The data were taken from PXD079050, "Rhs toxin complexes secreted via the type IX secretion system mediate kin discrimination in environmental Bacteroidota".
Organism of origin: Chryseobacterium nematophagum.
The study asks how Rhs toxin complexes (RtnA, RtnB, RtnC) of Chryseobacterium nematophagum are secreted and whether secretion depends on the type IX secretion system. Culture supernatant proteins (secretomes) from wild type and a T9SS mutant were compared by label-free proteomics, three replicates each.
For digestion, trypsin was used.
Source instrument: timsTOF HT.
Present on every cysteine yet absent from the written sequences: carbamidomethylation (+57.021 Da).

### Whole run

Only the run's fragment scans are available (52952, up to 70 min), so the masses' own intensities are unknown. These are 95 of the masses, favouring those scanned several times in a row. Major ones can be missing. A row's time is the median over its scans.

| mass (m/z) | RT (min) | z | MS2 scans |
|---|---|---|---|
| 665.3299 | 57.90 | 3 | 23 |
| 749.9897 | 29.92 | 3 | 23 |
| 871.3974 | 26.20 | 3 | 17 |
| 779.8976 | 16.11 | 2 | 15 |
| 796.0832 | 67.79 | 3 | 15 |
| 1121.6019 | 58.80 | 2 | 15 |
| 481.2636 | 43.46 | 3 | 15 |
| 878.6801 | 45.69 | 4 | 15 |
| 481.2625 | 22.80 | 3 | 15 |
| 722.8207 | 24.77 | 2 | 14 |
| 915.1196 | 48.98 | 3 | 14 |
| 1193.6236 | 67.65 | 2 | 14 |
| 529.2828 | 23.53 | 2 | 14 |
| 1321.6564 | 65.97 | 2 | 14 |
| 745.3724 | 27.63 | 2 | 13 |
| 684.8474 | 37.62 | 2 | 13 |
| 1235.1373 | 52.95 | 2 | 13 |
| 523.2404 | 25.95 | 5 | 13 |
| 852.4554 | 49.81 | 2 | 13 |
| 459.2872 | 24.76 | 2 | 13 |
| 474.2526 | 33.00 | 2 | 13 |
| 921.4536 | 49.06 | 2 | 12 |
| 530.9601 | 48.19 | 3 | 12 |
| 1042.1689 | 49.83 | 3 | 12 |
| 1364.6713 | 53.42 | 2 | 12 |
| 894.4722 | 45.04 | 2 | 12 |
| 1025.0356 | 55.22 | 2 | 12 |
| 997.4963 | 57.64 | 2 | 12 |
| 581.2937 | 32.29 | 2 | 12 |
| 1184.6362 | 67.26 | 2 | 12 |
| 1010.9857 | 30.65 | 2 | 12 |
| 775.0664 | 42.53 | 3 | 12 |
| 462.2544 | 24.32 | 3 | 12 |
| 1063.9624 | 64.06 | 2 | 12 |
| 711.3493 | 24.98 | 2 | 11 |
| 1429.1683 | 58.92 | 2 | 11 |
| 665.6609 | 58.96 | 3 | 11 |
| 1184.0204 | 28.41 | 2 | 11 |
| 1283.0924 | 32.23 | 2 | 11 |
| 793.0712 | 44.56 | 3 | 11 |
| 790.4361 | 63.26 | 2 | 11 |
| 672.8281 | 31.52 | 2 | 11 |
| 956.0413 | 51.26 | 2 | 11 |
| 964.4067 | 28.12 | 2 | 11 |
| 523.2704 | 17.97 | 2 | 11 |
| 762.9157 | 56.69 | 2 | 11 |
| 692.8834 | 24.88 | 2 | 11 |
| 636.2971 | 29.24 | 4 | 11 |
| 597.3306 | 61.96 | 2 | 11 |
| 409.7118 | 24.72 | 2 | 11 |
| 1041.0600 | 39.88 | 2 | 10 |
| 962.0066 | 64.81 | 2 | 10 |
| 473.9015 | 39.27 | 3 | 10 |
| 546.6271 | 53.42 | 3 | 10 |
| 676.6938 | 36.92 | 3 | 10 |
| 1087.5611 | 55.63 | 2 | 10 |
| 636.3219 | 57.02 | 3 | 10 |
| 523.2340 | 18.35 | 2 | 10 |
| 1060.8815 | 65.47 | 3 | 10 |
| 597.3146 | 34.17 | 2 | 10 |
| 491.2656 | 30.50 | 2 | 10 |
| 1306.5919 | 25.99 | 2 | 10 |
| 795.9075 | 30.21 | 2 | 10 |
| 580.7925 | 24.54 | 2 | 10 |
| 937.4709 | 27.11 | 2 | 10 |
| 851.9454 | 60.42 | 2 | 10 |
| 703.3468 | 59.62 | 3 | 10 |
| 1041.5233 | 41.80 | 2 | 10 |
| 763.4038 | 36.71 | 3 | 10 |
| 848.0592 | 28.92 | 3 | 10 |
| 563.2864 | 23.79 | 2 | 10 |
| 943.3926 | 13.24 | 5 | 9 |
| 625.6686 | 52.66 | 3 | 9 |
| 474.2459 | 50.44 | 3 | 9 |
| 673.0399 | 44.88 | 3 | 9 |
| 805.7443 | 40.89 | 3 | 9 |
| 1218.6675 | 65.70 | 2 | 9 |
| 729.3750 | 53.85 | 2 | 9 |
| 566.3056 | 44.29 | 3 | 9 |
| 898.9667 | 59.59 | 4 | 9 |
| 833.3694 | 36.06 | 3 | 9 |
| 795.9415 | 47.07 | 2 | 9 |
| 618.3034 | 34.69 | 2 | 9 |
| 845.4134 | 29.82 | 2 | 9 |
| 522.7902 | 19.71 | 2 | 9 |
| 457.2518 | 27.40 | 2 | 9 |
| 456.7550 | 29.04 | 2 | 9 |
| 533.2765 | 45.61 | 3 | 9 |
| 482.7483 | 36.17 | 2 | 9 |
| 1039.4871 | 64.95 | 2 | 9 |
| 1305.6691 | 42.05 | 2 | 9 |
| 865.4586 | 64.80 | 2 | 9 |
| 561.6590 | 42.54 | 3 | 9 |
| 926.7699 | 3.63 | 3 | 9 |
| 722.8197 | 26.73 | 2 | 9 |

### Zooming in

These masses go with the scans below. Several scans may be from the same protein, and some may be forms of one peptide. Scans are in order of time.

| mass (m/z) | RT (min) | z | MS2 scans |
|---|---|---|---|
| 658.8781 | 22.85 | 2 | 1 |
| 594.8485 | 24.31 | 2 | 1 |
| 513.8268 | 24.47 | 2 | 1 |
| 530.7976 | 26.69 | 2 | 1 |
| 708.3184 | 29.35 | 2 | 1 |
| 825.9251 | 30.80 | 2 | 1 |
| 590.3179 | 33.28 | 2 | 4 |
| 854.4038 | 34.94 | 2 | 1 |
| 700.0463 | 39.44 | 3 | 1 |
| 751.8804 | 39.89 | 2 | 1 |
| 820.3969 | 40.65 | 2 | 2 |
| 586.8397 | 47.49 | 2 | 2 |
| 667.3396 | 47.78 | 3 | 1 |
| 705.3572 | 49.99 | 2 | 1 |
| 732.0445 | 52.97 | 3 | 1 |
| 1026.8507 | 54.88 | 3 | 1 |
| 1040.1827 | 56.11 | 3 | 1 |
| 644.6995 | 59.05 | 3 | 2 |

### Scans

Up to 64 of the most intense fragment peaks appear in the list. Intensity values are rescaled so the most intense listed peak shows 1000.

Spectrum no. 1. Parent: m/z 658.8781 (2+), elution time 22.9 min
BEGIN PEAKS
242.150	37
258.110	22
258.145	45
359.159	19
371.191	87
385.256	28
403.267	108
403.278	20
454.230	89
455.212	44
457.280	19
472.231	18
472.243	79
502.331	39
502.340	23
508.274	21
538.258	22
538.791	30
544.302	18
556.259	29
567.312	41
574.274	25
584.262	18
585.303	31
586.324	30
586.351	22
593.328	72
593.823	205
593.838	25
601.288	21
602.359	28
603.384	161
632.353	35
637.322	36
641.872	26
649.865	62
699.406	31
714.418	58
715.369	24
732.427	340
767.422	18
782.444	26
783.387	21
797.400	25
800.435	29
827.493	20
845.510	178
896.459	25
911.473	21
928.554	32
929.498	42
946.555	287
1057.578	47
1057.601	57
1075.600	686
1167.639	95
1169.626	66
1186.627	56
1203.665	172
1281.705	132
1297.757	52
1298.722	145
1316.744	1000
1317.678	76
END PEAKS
Best match: LQETIETVKQK, confident
From: TerD family protein (D1632_16005, A0A3M7LC08)
Peak assignments:
parent	1316.74
y9	1075.60
y6	732.43
y8	946.56
y10-NH3++	593.82
y7	845.51
y10	1203.67
y5	603.38
y3	403.27
b4-H2O	454.23
b3	371.19
b4	472.24
y10-H2O++	593.33
parent-H2O++	649.87
y6-H2O	714.42
y10-NH3	1186.63
y9-H2O	1057.58
y2-NH3	258.15
b4-NH3	455.21
b5-H2O	567.31
y4	502.33
b2	242.15
y8-H2O	928.55
y3-H2O	385.26
b8-H2O	896.46
b7-H2O	797.40
y5-NH3	586.35
internal QE	258.11
y7-H2O	827.49
internal QET	359.16
internal TVKQ	457.28

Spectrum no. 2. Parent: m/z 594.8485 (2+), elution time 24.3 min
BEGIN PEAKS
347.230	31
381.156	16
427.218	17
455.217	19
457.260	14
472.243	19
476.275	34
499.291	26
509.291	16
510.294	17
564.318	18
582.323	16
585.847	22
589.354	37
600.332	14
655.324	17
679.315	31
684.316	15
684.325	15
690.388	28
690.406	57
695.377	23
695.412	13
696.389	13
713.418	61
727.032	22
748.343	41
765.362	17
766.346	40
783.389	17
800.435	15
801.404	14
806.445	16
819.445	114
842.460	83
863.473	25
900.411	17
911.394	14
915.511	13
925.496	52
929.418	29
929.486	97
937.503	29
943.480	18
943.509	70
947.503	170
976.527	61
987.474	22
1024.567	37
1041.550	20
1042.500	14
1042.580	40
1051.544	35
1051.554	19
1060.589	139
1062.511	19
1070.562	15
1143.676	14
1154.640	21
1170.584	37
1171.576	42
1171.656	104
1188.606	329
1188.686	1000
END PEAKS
Best match: KLQETIETVK, confident
From: TerD family protein (D1632_16005, A0A3M7LC08)
Peak assignments:
parent	1188.69
y8	947.50
y9	1060.59
y7	819.45
y8-H2O	929.49
b7	842.46
b8	943.51
b6	713.42
y6	690.41
b8-H2O	925.50
b9	1042.58
y5	589.35
b9-H2O	1024.57
y4	476.28
y3	347.23
b4	499.29
internal LQET	472.24
b5-H2O	582.32
b5	600.33
a8	915.51
b6-NH3	696.39
b6-H2O	695.41
Probably mixed in: HNEIGQSYLK, charge 2, m/z 594.81; its peaks: y4 510.29, b6 679.32, y6 695.38, b7 766.35, y8 937.50, b9 1042.50, y9 1051.54

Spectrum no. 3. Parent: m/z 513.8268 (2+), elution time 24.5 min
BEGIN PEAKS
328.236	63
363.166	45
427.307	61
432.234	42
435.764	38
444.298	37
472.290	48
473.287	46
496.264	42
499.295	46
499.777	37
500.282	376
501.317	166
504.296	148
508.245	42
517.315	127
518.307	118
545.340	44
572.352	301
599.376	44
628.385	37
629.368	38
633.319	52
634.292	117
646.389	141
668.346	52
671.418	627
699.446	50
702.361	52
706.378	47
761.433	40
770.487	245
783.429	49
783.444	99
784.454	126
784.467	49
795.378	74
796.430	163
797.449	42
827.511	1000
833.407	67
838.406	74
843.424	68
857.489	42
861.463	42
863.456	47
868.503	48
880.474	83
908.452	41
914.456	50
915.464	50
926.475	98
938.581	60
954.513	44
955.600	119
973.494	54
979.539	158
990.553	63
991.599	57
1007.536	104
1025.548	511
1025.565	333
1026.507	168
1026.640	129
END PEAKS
Best match: AKGVVAGGVLR, confident
From: Large ribosomal subunit protein bL25 (rplY, A0A3M7TBM1)
Peak assignments:
y9	827.51
y7	671.42
y6	572.35
y8	770.49
y5	501.32
parent	1026.64
y10	955.60
y10-NH3	938.58
y4	444.30

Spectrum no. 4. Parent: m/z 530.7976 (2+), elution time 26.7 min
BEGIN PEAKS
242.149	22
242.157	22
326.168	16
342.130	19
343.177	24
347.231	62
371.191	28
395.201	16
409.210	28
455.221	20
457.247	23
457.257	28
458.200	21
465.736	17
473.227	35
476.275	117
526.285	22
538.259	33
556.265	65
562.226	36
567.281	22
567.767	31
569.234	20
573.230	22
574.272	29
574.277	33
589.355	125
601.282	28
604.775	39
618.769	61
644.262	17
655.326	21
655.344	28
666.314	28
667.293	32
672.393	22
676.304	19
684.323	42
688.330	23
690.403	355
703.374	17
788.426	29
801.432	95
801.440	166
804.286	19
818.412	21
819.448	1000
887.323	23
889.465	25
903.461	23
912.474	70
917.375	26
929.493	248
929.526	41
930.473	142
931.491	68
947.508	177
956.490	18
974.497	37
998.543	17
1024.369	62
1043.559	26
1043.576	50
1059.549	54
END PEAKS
Against scan 2, the neutral mass is about 128.10 Da lighter. Shared peaks include scan 2's y3, y4, y5, y6, y7 and y8. Moved by the same mass: that scan's b4 to 371.19 (b3 here).
Best match: LQETIETVK, confident
From: TerD family protein (D1632_16005, A0A3M7LC08)
Peak assignments:
y7	819.45
y6	690.40
y8-H2O	929.49
y8	947.51
y8-NH3	930.47
y5	589.36
y4	476.28
y7-H2O	801.43
y3	347.23
internal ETIE	473.23
b3	371.19
y6-H2O	672.39
b2	242.15
b4-NH3	455.22
y8-NH3++	465.74

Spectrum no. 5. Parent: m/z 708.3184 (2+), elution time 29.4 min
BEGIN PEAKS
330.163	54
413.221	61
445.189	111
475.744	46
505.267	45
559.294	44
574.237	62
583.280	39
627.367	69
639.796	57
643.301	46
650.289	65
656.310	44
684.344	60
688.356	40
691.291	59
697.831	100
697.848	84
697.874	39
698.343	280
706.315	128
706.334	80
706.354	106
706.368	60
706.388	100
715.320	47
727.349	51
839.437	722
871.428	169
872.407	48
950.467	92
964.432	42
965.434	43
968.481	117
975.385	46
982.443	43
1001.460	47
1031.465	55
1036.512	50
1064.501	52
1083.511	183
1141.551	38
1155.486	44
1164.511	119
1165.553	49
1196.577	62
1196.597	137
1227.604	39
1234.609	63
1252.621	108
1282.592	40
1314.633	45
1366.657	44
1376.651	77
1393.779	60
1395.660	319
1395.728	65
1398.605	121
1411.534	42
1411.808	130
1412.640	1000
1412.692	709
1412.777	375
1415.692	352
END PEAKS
Best match: NHYETSQDFFK, fairly confident
From: Methionine--tRNA ligase (metG, A0A3M7LAG3)
Peak assignments:
y9	1164.51
y5	684.34
y7	872.41
y8	1001.46
b8	975.39

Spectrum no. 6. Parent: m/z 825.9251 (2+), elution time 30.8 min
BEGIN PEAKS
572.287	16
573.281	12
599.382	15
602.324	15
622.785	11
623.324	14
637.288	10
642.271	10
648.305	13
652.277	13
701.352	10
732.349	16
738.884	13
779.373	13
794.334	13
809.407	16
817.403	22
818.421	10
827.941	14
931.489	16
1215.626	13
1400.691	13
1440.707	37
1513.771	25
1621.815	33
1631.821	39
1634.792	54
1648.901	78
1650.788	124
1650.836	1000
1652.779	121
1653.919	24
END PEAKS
Best match: HLGQHFLTDENIAR, fairly confident
From: Ribosomal RNA small subunit methyltransferase A (rsmA, A0A3M7TI68)
Peak assignments:
parent	1650.84
y13	1513.77
parent-NH3++	817.40
y8	931.49
y5	602.32
y12	1400.69
y10	1215.63
b5	573.28

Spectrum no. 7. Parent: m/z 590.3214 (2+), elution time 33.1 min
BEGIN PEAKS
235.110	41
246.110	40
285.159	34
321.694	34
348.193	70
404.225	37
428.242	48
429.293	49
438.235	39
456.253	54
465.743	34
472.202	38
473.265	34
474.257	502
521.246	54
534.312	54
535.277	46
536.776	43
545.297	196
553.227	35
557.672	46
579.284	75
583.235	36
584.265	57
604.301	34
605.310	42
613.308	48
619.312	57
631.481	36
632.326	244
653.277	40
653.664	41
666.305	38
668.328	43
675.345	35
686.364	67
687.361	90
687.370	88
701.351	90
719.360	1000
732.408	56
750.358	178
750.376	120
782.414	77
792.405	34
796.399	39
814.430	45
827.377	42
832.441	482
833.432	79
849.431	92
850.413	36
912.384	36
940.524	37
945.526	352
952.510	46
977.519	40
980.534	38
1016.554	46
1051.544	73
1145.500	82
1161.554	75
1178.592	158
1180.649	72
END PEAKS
Best match: YALLSSAPETK, confident
From: Methionine--tRNA ligase (metG, A0A3M7LAG3)
Peak assignments:
y7	719.36
y4	474.26
y8	832.44
y9	945.53
y6	632.33
y5	545.30
y7-H2O	701.35
b3	348.19
y4-H2O	456.25
y10	1016.55
y8-H2O	814.43
b2	235.11
internal SSA	246.11
y9++	473.27

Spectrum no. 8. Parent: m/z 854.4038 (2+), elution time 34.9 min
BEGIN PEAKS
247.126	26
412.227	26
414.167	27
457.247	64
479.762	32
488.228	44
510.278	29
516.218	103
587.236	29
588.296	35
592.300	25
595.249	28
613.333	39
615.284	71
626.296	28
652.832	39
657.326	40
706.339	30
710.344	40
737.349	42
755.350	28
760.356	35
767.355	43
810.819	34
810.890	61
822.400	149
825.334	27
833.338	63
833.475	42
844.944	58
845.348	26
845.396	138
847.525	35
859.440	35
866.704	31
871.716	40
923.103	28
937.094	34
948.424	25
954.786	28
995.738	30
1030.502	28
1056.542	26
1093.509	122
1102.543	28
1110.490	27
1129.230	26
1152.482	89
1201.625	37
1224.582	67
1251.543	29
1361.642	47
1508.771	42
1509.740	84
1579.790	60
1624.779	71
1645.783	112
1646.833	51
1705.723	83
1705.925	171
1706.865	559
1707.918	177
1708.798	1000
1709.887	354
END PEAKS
Best match: SFSGHVSM(+15.99)VM(+15.99)GVFYK, confident
From: TerD family protein (D1632_16005, A0A3M7LC08)
Peak assignments:
parent-CH4SO++	822.40
parent-H2O++	845.40
y9	1093.51
b5	516.22
b11	1152.48
b6	615.28
y3	457.25
y14++	810.89
a5	488.23
y13++	737.35
y5	613.33
y7	859.44
y6	760.36
b12	1251.54
b9	948.42

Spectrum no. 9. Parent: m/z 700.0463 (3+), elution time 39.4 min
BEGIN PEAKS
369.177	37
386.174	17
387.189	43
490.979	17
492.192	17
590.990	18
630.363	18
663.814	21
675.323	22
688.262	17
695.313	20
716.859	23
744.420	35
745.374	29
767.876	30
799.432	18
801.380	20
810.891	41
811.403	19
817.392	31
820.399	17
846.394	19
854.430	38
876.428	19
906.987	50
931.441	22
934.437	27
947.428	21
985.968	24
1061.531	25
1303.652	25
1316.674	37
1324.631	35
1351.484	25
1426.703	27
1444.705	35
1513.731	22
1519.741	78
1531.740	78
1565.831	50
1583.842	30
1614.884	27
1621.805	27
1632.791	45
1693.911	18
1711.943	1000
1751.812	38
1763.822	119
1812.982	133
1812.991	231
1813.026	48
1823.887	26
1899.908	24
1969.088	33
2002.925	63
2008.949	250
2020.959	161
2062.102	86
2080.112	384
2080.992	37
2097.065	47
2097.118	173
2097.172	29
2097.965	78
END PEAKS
Best match: EGVTPQDIVDKYHEVIKK, fairly confident
From: Methionine--tRNA ligase (metG, A0A3M7LAG3)
Peak assignments:
y14	1711.94
y15	1812.98
y15++	906.99
b4	387.19
b4-H2O	369.18
y17	1969.09
y13	1614.88
b16	1823.89
y14-H2O	1693.91
y13-NH3++	799.43

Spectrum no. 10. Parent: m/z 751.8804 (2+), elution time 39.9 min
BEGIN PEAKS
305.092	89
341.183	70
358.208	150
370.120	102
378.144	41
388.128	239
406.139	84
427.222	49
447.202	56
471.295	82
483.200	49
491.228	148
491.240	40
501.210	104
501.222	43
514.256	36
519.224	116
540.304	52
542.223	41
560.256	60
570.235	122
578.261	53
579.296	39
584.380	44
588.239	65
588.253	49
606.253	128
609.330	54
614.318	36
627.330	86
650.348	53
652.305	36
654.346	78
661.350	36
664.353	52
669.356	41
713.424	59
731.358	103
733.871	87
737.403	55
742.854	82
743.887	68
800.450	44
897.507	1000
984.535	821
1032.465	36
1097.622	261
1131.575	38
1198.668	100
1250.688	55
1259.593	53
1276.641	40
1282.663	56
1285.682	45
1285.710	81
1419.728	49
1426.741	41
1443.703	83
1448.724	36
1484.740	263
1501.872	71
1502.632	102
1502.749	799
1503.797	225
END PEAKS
Best match: CGSTLSPSELINPK, confident
From: Methionine--tRNA ligase (metG, A0A3M7LAG3)
Peak assignments:
y8	897.51
y9	984.54
parent	1502.75
y10	1097.62
b4-H2O	388.13
y3	358.21
a5	491.23
b6	606.25
b5	519.22
b5-H2O	501.21
y11	1198.67
b3	305.09
b4	406.14
y4	471.30
y12	1285.71
internal PSELIN	654.35
y3-NH3	341.18
b6-H2O	588.24
y6	713.42
a6	578.26
b12	1259.59
y10-H2O++	540.30
internal PSEL	427.22
y7	800.45
y5	584.38
a4	378.14
b10	1032.47

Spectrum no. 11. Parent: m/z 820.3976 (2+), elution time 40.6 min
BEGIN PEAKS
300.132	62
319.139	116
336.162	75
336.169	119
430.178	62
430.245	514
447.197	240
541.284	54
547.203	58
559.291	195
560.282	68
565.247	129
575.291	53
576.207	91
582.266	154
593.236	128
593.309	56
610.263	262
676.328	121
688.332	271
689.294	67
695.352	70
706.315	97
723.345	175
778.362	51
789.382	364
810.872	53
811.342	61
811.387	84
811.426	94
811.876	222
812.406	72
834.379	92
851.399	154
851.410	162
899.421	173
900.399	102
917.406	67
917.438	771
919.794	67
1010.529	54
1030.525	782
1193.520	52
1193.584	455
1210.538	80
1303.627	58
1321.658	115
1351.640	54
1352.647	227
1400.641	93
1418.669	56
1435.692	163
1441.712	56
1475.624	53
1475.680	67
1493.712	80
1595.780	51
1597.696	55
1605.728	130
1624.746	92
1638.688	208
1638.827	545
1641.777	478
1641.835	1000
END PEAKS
Best match: FGNQYLQTEEPWK, confident
From: Methionine--tRNA ligase (metG, A0A3M7LAG3)
Peak assignments:
y8	1030.53
y7	917.44
y3	430.25
y9	1193.58
y6	789.38
y5	688.33
b5	610.26
b4	447.20
parent-NH3++	811.88
y4	559.29
b6	723.35
y7-H2O	899.42
y11	1435.69
b7	851.41
a5	582.27
b5-NH3	593.24
b3	319.14
y10	1321.66
y7-NH3	900.40
b6-NH3	706.32
b7-NH3	834.38
parent-H2O++	811.39
b10	1210.54
a6	695.35
b12-H2O	1475.68
b4-NH3	430.18
internal GNQ	300.13
y10-H2O	1303.63
y11-NH3	1418.67
y4-H2O	541.28
b10-NH3	1193.52

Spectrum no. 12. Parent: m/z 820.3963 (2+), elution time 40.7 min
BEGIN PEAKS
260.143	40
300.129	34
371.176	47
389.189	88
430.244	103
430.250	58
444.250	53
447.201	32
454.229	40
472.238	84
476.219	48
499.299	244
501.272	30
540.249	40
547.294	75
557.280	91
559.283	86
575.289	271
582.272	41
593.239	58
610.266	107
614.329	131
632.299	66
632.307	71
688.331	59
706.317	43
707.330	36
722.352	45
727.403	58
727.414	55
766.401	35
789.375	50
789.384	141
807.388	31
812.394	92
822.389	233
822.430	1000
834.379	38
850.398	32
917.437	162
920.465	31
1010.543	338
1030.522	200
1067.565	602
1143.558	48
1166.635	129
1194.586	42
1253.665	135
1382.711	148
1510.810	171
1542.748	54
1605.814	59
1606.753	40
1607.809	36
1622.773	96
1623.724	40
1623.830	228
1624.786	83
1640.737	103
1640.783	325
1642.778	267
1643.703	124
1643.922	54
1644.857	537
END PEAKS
The same precursor as scan 11 and at about the same time. Shared peaks include scan 11's b4, b5, y3, y4, y5, y6, y7 and y8.
Best match: FGNQYLQTEEPWK, fairly confident
From: Methionine--tRNA ligase (metG, A0A3M7LAG3)
Peak assignments:
y8	1030.52
y7	917.44
b5	610.27
y3	430.24
y4	559.28
y5	688.33
b5-NH3	593.24
y6	789.38
b6-NH3	706.32
a5	582.27
b7-NH3	834.38
b4	447.20

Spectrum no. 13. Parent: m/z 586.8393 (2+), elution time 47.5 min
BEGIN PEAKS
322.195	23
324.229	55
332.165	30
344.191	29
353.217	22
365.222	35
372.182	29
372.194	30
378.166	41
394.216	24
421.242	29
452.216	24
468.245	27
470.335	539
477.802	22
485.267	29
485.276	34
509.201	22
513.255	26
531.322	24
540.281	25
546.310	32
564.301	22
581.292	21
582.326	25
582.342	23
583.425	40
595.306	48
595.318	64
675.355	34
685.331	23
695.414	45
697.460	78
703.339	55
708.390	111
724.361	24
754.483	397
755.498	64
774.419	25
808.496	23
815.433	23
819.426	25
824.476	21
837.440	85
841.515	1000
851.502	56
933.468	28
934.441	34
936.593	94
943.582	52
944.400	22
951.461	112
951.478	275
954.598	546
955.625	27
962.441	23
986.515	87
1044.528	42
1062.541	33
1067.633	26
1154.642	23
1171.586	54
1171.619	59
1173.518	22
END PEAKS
Best match: SMLSGNIPILK, confident
From: Methionine--tRNA ligase (metG, A0A3M7LAG3)
Peak assignments:
y8	841.52
y9	954.60
y4	470.34
y7	754.48
y9-H2O	936.59
y6	697.46
internal IPI	324.23
b7	703.34
y5	583.43
a7	675.36
b3	332.17
y10-H2O	1067.63
b7-H2O	685.33
y9++	477.80

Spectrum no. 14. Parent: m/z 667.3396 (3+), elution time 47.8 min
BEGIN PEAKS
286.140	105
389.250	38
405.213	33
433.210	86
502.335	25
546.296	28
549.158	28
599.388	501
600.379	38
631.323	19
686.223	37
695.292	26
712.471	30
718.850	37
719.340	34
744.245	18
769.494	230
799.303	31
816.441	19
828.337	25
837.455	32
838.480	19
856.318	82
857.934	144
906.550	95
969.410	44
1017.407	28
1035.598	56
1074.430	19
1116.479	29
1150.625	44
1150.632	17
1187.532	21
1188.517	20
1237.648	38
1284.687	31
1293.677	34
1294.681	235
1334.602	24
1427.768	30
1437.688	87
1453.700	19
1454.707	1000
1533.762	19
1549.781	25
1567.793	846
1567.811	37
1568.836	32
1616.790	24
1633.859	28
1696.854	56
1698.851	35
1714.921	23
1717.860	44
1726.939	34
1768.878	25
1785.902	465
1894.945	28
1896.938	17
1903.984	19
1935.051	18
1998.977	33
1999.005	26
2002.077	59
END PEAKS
Best match: DVAFICGSDEHGIPITIR, confident
From: Methionine--tRNA ligase (metG, A0A3M7LAG3)
Peak assignments:
y13	1454.71
y14	1567.79
y5	599.39
y16	1785.90
y12	1294.68
y7	769.49
y15++	857.93
b3	286.14
y8	906.55
y13-NH3	1437.69
b4	433.21
y15-H2O	1696.85
y9	1035.60
y10	1150.63
y11	1237.65
y3	389.25
y13-H2O++	718.85
y13-NH3++	719.34
a4	405.21
y6	712.47
b5	546.30
y16-NH3	1768.88
y14-H2O	1549.78
y4	502.34

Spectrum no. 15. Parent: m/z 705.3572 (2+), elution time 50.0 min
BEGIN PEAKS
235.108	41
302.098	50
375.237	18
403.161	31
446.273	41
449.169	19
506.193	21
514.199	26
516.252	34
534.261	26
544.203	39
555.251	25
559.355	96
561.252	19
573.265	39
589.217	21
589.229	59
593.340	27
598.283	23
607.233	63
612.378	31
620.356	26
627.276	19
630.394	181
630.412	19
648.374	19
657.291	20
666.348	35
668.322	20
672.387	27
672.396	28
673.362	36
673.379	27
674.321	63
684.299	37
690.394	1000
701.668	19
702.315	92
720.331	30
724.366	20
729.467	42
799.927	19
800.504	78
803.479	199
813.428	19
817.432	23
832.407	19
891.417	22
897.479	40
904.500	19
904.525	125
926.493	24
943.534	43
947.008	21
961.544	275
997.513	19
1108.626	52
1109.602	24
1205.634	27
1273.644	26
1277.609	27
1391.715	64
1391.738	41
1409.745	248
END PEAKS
Best match: GQ(+0.98)DFGTIPFASIR, fairly confident
From: TerD family protein (D1632_16005, A0A3M7LC08)
Peak assignments:
y6	690.39
y9	961.54
y7	803.48
y8	904.53
b7-H2O	702.32
b6	607.23
b6-H2O	589.23
y10	1108.63
b3	302.10
y9-H2O	943.53
y4	446.27
y6-NH3	673.36
b7	720.33
y5	593.34
y6-H2O	672.39
y11-H2O	1205.63
b5	506.19
y12-NH3++	668.32
b4	449.17
y3	375.24

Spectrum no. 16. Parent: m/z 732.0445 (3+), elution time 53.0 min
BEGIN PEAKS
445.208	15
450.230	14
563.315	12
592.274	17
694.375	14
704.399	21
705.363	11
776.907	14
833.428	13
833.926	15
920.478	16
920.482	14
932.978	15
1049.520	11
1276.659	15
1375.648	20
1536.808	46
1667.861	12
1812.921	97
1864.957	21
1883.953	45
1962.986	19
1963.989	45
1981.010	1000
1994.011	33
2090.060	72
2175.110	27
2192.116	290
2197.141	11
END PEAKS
Best match: NVPAFEFLNLENDKISTSR, confident
From: Methionine--tRNA ligase (metG, A0A3M7LAG3)
Peak assignments:
y17	1981.01
y15	1812.92
y13	1536.81
y17-NH3	1963.99
y16	1883.95
y17-H2O	1962.99
internal PAFEF	592.27
y8	920.48
y11	1276.66
y14++ isotope	833.93
internal PAFE	445.21
y4	450.23
y14++	833.43
y5	563.32
internal PAFEFL	705.36
y9	1049.52

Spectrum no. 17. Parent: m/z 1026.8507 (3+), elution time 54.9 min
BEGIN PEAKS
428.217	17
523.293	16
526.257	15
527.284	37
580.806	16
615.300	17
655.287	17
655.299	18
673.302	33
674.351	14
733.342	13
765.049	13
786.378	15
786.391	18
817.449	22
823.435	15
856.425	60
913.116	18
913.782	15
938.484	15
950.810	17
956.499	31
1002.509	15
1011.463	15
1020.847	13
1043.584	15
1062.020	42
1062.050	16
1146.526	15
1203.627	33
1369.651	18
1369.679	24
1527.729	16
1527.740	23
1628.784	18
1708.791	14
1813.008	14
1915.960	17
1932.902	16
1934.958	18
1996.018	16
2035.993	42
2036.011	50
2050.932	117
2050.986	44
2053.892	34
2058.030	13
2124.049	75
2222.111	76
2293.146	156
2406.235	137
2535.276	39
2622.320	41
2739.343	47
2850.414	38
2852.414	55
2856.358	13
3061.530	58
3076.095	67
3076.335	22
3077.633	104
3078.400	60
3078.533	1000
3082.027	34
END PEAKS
Best match: DIIDSELAVSTDDGNKVFDNINSALKER, fairly confident
From: DUF4325 domain-containing protein (D1632_00180, A0A3M7LGL7)
Peak assignments:
parent	3078.53
y21	2293.15
y22	2406.24
y20	2222.11
y18	2036.01
y19++	1062.02
y24	2622.32
y23	2535.28
y26	2850.41
b6	673.30
y22++	1203.63
b9	956.50
y7	817.45
y25+++	913.12
y17	1934.96
b6-H2O	655.30
b7	786.39
y26+++	950.81
b9-H2O	938.48
b5-H2O	526.26
parent-H2O+++	1020.85

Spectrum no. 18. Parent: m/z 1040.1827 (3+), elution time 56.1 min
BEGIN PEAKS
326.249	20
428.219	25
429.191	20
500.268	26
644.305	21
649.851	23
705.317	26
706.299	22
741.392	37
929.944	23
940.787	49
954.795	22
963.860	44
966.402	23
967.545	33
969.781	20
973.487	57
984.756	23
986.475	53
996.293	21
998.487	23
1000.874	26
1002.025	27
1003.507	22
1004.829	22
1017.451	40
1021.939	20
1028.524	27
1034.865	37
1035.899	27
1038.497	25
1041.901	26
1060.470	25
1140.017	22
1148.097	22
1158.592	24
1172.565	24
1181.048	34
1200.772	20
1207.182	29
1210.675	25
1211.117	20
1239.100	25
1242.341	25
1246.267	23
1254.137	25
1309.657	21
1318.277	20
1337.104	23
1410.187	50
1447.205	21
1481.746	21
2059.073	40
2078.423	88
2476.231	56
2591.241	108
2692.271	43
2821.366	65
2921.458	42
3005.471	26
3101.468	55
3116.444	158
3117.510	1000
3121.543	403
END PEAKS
Best match: EAVDLDGSCILYDANKNATEVVYFGNLK, fairly confident
From: TerD family protein (D1632_16005, A0A3M7LC08)
Peak assignments:
y23	2591.24
y17++	973.49
y22	2476.23
y25++	1410.19
y18	2059.07
b19-NH3++	1017.45
y6	741.39
b22-NH3++	1181.05
b10	1060.47
b21++	1140.02

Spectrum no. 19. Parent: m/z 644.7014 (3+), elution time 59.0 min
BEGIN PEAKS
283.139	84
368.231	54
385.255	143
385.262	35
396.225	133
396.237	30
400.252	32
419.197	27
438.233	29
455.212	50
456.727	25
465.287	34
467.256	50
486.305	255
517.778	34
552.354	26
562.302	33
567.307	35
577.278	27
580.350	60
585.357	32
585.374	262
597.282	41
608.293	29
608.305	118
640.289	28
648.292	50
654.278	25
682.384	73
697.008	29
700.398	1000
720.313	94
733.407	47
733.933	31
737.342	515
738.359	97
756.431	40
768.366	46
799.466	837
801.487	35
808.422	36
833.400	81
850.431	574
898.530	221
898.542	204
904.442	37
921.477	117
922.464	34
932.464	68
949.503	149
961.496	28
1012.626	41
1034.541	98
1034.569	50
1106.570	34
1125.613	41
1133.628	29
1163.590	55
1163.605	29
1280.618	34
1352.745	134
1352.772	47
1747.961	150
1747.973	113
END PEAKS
Best match: AIPANLPDEIVVDVTPLR, confident
From: Large ribosomal subunit protein bL25 (rplY, A0A3M7TBM1)
Peak assignments:
y6	700.40
y7	799.47
y5	585.37
y4	486.31
y8	898.53
y16	1747.96
y3	385.26
y12	1352.75
internal IPAN	396.23
internal PANLPD	608.31
b9	921.48
b10	1034.54
internal PAN	283.14
y6-H2O	682.38
b6	580.35
y3-NH3	368.23
internal LPDE	455.21
b5	467.26
y13++	733.41
b9-NH3	904.44
b11	1133.63
a6	552.35

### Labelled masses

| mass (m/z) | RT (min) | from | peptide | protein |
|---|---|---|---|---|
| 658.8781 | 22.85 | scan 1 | LQETIETVKQK | TerD family protein (A0A3M7LC08) |
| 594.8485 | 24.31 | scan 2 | KLQETIETVK | TerD family protein (A0A3M7LC08) |
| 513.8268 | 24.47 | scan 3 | AKGVVAGGVLR | rplY |
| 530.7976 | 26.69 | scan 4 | LQETIETVK | TerD family protein (A0A3M7LC08) |
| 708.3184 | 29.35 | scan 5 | NHYETSQDFFK | metG |
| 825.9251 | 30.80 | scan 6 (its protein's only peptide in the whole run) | HLGQHFLTDENIAR | rsmA (rests on one peptide) |
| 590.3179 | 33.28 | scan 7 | YALLSSAPETK | metG |
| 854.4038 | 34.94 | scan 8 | SFSGHVSM(+15.99)VM(+15.99)GVFYK | TerD family protein (A0A3M7LC08) |
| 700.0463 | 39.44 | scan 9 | EGVTPQDIVDKYHEVIKK | metG |
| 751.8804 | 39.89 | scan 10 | CGSTLSPSELINPK | metG |
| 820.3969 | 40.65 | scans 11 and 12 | FGNQYLQTEEPWK | metG |
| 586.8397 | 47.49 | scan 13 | SMLSGNIPILK | metG |
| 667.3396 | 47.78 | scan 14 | DVAFICGSDEHGIPITIR | metG |
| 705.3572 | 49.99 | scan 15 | GQ(+0.98)DFGTIPFASIR | TerD family protein (A0A3M7LC08) |
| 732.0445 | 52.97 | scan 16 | NVPAFEFLNLENDKISTSR | metG |
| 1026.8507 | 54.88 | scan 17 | DIIDSELAVSTDDGNKVFDNINSALKER | DUF4325 domain-containing protein (A0A3M7LGL7) |
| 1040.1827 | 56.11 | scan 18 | EAVDLDGSCILYDANKNATEVVYFGNLK | TerD family protein (A0A3M7LC08) |
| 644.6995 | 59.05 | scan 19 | AIPANLPDEIVVDVTPLR | rplY |

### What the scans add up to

- Scans 1, 2, 4, 8, 15 and 18: 6 peptides of TerD family protein (D1632_16005, A0A3M7LC08). These scans cover residues 45-72, 123-135, 158-172 and 190-201 of its 203 residues.
- Scans 3 and 19: 2 peptides of Large ribosomal subunit protein bL25 (rplY, A0A3M7TBM1). These scans cover residues 111-121 and 131-148 of its 211 residues.
- Scans 5, 7, 9, 10, 11, 12, 13, 14 and 16: 8 peptides of Methionine--tRNA ligase (metG, A0A3M7LAG3). These scans cover residues 43-60, 64-81, 100-110, 160-184, 320-338, 360-370 and 452-464 of its 678 residues.